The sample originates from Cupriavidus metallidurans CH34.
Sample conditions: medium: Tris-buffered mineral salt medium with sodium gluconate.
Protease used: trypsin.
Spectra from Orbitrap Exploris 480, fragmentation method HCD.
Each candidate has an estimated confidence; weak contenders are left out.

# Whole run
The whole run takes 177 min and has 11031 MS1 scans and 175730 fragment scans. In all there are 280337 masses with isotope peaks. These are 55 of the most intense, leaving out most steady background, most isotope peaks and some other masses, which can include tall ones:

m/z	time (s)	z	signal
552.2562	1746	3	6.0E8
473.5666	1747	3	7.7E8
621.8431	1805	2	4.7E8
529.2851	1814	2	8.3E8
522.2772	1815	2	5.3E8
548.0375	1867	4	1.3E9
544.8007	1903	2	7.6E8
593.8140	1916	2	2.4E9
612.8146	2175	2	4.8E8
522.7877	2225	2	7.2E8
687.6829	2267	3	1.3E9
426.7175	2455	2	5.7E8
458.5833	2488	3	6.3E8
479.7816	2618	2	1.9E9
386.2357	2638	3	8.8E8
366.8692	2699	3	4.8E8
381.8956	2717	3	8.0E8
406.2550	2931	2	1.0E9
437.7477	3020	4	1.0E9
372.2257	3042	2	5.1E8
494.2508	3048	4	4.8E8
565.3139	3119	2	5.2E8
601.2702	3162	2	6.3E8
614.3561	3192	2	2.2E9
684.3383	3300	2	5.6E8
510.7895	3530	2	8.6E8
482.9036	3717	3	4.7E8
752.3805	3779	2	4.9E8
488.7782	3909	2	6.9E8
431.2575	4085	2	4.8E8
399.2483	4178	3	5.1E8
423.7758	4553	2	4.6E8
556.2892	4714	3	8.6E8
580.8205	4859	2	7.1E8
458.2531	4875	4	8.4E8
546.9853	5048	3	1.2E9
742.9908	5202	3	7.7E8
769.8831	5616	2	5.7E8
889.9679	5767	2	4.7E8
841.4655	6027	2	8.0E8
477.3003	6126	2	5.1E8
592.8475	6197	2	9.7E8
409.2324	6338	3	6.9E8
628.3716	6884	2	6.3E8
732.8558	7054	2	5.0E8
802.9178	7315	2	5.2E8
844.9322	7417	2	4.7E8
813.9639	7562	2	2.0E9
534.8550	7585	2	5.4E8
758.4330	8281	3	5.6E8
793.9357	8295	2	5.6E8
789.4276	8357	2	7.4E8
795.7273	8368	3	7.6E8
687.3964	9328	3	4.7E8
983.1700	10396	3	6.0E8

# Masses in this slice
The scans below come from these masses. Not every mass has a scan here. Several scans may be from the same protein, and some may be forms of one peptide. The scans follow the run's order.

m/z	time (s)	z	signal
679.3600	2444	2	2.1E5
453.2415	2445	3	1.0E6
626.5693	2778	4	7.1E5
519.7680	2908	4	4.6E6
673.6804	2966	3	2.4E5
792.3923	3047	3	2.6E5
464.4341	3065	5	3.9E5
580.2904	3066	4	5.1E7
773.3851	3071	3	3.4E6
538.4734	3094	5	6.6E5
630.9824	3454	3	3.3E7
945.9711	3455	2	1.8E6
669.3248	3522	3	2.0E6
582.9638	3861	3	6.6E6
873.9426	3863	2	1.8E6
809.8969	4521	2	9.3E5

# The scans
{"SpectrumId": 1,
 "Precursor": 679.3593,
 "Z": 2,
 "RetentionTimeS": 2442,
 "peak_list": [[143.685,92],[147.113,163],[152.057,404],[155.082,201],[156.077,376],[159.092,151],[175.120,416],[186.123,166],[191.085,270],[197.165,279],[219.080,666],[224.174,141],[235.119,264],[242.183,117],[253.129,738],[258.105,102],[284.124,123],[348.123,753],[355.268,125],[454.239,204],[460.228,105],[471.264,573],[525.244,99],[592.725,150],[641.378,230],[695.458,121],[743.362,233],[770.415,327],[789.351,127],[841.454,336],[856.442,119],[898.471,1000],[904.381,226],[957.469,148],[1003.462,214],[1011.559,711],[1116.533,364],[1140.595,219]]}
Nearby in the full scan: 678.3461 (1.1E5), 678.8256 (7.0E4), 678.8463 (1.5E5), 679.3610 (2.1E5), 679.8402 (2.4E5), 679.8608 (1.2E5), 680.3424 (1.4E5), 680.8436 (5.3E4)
Candidates, best first:
1. KIIVDTYGGASPH (confidence 0.99)
From: S-adenosylmethionine synthase (metK, Q1LS34)
Fragment annotation:
- 253.129: y_2
- 156.077: y_1
- 1116.533: y_11
- 235.119: y_2-H2O
- 904.381: y_9
- 1003.462: y_10
- 224.174: b_2-H2O
- 789.351: y_8
- 355.268: b_3
- 242.183: b_2
- 525.244: y_6

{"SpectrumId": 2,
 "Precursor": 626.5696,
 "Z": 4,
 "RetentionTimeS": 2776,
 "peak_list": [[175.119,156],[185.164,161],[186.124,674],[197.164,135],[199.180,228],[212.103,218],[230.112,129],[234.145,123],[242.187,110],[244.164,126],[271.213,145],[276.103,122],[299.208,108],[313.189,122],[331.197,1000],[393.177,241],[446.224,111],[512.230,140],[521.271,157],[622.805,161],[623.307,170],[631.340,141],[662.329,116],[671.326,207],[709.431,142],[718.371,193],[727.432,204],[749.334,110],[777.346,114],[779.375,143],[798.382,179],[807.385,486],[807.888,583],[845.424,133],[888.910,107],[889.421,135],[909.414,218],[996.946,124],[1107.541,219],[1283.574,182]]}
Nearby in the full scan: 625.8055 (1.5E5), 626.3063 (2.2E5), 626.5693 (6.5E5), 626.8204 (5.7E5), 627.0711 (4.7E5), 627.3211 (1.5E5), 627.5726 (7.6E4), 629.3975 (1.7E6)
Candidates, best first:
1. K[+57.0215]IIVDTYGGASPHGGGAFSGKDPSK (confidence 0.80)
2. [+57.0215]-KIIVDTYGGASPHGGGAFSGKDPSK (confidence 0.10)
From: S-adenosylmethionine synthase (metK, Q1LS34)
Fragment annotation for the first candidate:
- 331.197: y_3
- 186.124: int(GK)
- 807.888: y_18 2+ iso1
- 807.385: y_18 2+
- 1107.541: y_12
- 671.326: y_14 2+
- 727.432: b_6
- 718.371: y_7
- 798.382: y_18-H2O 2+
- 623.307: y_13 2+ iso1
- 622.805: y_13 2+
- 271.213: a_2
- 631.340: y_6
- 996.946: y_21 2+
- 234.145: y_2
- 313.189: y_3-H2O
- 662.329: y_14-H2O 2+
- 446.224: y_4
- 299.208: b_2
- 888.910: y_19 2+

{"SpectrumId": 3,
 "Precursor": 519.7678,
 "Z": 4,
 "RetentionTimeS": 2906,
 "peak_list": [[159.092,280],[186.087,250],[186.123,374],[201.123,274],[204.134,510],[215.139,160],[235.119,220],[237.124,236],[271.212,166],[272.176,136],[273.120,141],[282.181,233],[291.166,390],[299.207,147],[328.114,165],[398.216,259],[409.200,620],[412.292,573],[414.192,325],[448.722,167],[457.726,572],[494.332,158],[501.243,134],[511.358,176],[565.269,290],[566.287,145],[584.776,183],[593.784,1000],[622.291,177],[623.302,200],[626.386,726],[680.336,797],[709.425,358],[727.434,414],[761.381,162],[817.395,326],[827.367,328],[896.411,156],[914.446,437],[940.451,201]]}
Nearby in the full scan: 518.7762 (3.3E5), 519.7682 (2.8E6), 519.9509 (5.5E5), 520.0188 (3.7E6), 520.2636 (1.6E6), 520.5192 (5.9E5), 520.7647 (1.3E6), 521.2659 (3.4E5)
Candidates, best first:
1. [+57.0215]-KIIVDTYGGASPHGGGAFSGK (confidence 0.50)
2. K[+57.0215]IIVDTYGGASPHGGGAFSGK (confidence 0.40)
From: S-adenosylmethionine synthase (metK, Q1LS34)
Fragment annotation for the first candidate:
- 593.784: y_14 2+
- 680.336: y_8
- 626.386: b_5
- 409.200: y_9 2+
- 412.292: b_3
- 457.726: y_10 2+
- 204.134: y_2
- 914.446: y_10
- 727.434: b_6
- 291.166: y_3
- 186.123: b_1
- 709.425: b_6-H2O
- 817.395: y_9
- 565.269: y_13 2+
- 186.087: int(GGA)
- 282.181: b_2-NH3
- 235.119: int(PH)
- 584.776: y_14-H2O 2+
- 511.358: b_4
- 448.722: y_10-H2O 2+
- 271.212: a_2
- 494.332: b_4-NH3
- 299.207: b_2
- 566.287: y_6
- 273.120: int(GGAS)
- 501.243: y_11 2+

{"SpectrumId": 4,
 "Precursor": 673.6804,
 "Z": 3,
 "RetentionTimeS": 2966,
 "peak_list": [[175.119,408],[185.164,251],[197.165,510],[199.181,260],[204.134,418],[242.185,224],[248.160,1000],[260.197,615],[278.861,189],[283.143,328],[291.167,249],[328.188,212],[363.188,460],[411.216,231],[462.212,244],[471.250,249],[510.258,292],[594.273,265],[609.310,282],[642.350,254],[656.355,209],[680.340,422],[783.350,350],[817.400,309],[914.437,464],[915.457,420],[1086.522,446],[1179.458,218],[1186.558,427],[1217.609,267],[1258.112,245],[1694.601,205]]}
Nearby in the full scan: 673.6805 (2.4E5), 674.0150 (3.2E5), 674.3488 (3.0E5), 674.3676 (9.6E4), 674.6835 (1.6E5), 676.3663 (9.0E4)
Compared with scan 1, the neutral mass is about 661.32 Da heavier. Recurring here: scan 1's b_2. Moved by the same mass: scan 1's y_1 to 817.400 (y_9 here), y_2 to 914.437 (y_10 here), y_6 to 1186.558 (y_14 here).
Candidates, best first:
1. KIIVDTYGGASPHGGGAFSGK (confidence 0.90)
From: S-adenosylmethionine synthase (metK, Q1LS34)
Fragment annotation:
- 914.437: y_10
- 1186.558: y_14
- 680.340: y_8
- 204.134: y_2
- 783.350: y_17 2+
- 817.400: y_9
- 291.167: y_3
- 242.185: b_2
- 328.188: int(IVD)

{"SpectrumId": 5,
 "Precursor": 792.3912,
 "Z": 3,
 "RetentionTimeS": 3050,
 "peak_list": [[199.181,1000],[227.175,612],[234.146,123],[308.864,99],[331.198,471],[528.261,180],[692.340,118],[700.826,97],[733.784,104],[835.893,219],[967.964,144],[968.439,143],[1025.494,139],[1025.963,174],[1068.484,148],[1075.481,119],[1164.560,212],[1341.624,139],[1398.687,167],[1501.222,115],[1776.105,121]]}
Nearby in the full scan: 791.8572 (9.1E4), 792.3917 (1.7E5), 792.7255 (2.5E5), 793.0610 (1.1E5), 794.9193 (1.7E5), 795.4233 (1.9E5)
Candidates, best first:
1. IIVDTYGGASPHGGGAFSGK[+57.0215]DPSK (confidence 0.35)
2. something else (confidence 0.65)
From: S-adenosylmethionine synthase (metK, Q1LS34), if the peptide is right
Fragment annotation:
- 199.181: a_2
- 227.175: b_2
- 331.198: y_3
- 835.893: y_18 2+
- 1164.560: y_12
- 1398.687: y_14
- 967.964: y_20 2+
- 234.146: y_2

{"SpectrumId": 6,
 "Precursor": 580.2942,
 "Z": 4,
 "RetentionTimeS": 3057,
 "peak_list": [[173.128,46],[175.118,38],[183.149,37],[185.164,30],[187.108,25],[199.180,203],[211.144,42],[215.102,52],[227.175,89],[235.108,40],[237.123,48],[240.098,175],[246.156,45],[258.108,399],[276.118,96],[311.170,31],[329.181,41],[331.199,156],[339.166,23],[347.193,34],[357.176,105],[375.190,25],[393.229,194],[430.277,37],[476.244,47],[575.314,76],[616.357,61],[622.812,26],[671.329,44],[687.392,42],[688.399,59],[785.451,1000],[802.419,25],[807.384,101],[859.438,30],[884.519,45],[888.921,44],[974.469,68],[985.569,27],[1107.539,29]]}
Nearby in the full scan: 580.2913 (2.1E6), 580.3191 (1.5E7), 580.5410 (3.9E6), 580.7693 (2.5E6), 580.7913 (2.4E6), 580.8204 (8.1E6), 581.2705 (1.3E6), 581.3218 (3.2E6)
Candidates, best first:
1. IIVDTYGGASPHGGGAFSGKDPSK (confidence 0.90)
From: S-adenosylmethionine synthase (metK, Q1LS34)
Fragment annotation:
- 199.180: a_2
- 331.199: y_3
- 807.384: y_18 2+
- 227.175: b_2
- 215.102: y_4-NH3 2+
- 671.329: y_14 2+
- 888.921: y_19 2+
- 1107.539: y_12

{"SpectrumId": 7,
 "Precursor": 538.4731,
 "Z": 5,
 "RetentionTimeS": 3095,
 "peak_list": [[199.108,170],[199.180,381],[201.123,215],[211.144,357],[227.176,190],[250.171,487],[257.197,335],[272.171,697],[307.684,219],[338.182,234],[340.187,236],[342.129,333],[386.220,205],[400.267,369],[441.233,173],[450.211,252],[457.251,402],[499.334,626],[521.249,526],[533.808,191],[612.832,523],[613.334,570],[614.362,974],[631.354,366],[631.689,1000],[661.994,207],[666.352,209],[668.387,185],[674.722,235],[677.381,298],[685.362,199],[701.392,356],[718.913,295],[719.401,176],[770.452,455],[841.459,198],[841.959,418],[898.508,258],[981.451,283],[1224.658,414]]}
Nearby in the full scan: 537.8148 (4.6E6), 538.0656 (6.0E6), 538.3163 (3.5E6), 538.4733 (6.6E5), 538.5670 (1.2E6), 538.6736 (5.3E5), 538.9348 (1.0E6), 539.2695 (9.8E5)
Candidates, best first:
1. IIVDTYGGASPHGGGAFSGKDPSKVDR (confidence 0.60)
2. something else (confidence 0.40)
From: S-adenosylmethionine synthase (metK, Q1LS34), if the peptide is right
Fragment annotation:
- 199.180: a_2
- 701.392: y_6
- 661.994: y_21 3+
- 227.176: b_2

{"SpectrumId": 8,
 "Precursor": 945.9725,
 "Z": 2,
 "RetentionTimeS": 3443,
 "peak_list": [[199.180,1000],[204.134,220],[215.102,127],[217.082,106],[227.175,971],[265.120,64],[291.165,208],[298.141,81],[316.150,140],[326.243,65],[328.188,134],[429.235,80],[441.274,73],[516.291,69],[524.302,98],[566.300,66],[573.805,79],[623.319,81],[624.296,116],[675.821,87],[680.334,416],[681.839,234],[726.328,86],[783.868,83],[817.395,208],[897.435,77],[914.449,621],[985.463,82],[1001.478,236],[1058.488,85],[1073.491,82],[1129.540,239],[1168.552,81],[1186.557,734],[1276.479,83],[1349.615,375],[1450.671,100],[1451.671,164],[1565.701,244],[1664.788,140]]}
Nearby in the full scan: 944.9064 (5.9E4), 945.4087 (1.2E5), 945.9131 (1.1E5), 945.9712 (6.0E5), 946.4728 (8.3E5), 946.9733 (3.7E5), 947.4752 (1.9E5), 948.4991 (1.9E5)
Compared with scan 4, this peptide measures about 128.09 Da lighter. Shared peaks include that scan's y_2, y_3, y_8, y_9, y_10 and y_14.
Candidates, best first:
1. IIVDTYGGASPHGGGAFSGK (confidence 0.99)
From: S-adenosylmethionine synthase (metK, Q1LS34)
Fragment annotation:
- 199.180: a_2
- 227.175: b_2
- 1186.557: y_14
- 914.449: y_10
- 680.334: y_8
- 1349.615: y_15
- 1565.701: y_17
- 1129.540: y_13
- 1001.478: y_11
- 204.134: y_2
- 817.395: y_9
- 291.165: y_3
- 1451.671: y_16 iso1
- 316.150: int(VDT)
- 1664.788: y_18
- 328.188: int(IVD)
- 215.102: int(VD)
- 217.082: int(DT)
- 1450.671: y_16
- 524.302: b_5-H2O
- 298.141: int(VDT-H2O)
- 1168.552: y_14-H2O
- 623.319: y_7
- 429.235: int(IVDT)
- 897.435: y_10-NH3
- 441.274: b_4
- 566.300: y_6
- 326.243: b_3
- 265.120: int(TY)

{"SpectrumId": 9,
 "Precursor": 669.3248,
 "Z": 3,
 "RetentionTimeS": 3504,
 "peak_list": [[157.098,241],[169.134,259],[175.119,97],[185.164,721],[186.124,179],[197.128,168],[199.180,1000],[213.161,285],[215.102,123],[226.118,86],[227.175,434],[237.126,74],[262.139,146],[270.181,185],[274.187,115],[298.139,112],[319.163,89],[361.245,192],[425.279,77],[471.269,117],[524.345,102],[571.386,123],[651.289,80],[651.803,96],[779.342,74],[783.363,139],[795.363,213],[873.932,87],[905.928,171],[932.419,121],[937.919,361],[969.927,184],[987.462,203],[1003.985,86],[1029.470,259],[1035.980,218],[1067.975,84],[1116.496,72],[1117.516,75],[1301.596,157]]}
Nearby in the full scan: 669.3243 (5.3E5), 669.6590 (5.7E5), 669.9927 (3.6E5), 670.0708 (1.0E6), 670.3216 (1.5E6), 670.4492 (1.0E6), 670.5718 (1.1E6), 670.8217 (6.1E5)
Relative to scan 8, the neutral mass is about 115.02 Da heavier. Recurring here: scan 8's b_2. Moved by the same mass: that scan's y_2 to 319.163 (y_3 here), y_8 to 795.363 (y_9 here), y_9 to 932.419 (y_10 here), y_10 to 1029.470 (y_11 here), y_11 to 1116.496 (y_12 here).
Candidates, best first:
1. IIVDTYGGASPHGGGAFSGKD (confidence 0.90)
From: S-adenosylmethionine synthase (metK, Q1LS34)
Fragment annotation:
- 199.180: a_2
- 185.164: int(IV-CO)
- 227.175: b_2
- 937.919: y_20-H2O 2+
- 213.161: int(IV)
- 1029.470: y_11
- 795.363: y_9
- 186.124: int(GK)
- 1301.596: y_15
- 262.139: y_2
- 783.363: y_17 2+
- 215.102: int(VD)
- 932.419: y_10
- 319.163: y_3
- 651.289: y_15 2+
- 1116.496: y_12

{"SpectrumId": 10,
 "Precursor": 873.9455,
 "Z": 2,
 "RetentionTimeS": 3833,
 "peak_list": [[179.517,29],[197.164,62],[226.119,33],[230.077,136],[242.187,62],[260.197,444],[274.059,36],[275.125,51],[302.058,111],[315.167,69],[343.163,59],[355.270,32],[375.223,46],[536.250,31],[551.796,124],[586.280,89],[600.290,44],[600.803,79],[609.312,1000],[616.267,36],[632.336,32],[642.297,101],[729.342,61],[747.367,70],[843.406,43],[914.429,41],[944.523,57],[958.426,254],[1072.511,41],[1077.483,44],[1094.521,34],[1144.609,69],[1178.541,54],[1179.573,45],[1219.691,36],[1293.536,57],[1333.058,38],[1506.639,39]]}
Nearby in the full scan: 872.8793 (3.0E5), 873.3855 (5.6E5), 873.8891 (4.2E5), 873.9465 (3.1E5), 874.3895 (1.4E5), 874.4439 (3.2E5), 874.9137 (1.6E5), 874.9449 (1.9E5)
Compared with scan 4, this peptide measures about 272.14 Da lighter. Recurring here: that scan's b_2. Moved by the same mass: scan 4's y_10 to 642.297 (y_7 here), y_14 to 914.429 (y_11 here).
Candidates, best first:
1. KIIVDTYGGASPHGGGAF (confidence 0.90)
From: S-adenosylmethionine synthase (metK, Q1LS34)
Fragment annotation:
- 642.297: y_7
- 747.367: b_16-NH3 2+
- 242.187: b_2
- 729.342: y_8
- 1293.536: y_14
- 1178.541: y_13
- 1077.483: y_12
- 914.429: y_11
- 355.270: b_3

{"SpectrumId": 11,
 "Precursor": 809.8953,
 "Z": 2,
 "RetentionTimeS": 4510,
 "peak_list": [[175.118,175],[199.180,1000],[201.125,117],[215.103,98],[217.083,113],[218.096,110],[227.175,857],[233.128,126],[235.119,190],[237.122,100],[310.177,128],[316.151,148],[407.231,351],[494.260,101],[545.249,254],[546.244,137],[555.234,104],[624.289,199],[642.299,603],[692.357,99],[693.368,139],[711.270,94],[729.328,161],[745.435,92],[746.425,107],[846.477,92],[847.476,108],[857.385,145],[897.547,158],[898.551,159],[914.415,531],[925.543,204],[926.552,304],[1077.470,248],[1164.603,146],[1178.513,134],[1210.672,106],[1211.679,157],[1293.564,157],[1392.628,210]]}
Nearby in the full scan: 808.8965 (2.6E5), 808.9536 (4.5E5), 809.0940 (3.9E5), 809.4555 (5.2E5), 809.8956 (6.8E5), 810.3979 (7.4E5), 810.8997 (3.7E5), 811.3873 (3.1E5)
Relative to scan 10, the neutral mass is about 128.10 Da lighter. The peaks in common include that scan's y_7, y_8, y_11, y_12 and y_14. Shifted by that mass: that scan's b_3 to 227.175 (b_2 here).
Candidates, best first:
1. IIVDTYGGASPHGGGAF (confidence 0.99)
From: S-adenosylmethionine synthase (metK, Q1LS34)
Fragment annotation:
- 199.180: a_2
- 227.175: b_2
- 642.299: y_7
- 914.415: y_11
- 545.249: y_6
- 1077.470: y_12
- 1392.628: y_15
- 235.119: int(PH)
- 729.328: y_8
- 1293.564: y_14
- 316.151: int(VDT)
- 857.385: y_10
- 1178.513: y_13
- 217.083: int(DT)
- 237.122: y_2
- 215.103: int(VD)

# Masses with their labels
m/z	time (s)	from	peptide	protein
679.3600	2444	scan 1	KIIVDTYGGASPH	metK
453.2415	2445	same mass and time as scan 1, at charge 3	KIIVDTYGGASPH	metK
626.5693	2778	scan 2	K[+57.0215]IIVDTYGGASPHGGGAFSGKDPSK (site uncertain)	metK
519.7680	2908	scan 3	[+57.0215]-KIIVDTYGGASPHGGGAFSGK (site uncertain)	metK
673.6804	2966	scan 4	KIIVDTYGGASPHGGGAFSGK	metK
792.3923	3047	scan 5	IIVDTYGGASPHGGGAFSGK[+57.0215]DPSK (only a guess)	metK, if the peptide is right
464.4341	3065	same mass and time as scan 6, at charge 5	IIVDTYGGASPHGGGAFSGKDPSK	metK
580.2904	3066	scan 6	IIVDTYGGASPHGGGAFSGKDPSK	metK
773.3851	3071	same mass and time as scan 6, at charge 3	IIVDTYGGASPHGGGAFSGKDPSK	metK
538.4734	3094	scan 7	IIVDTYGGASPHGGGAFSGKDPSKVDR (uncertain)	metK, if the peptide is right
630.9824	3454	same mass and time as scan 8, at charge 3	IIVDTYGGASPHGGGAFSGK	metK
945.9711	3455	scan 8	IIVDTYGGASPHGGGAFSGK	metK
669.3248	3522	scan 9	IIVDTYGGASPHGGGAFSGKD	metK
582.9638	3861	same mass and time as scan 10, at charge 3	KIIVDTYGGASPHGGGAF	metK
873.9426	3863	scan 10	KIIVDTYGGASPHGGGAF	metK
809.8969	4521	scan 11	IIVDTYGGASPHGGGAF	metK

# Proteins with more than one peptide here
- Scans 1, 2, 3, 4, 6, 8, 9, 10 and 11: 8 peptides of S-adenosylmethionine synthase (metK, Q1LS34). These scans cover residues 248-272 of its 387 residues. Scans 5 and 7 may belong here too.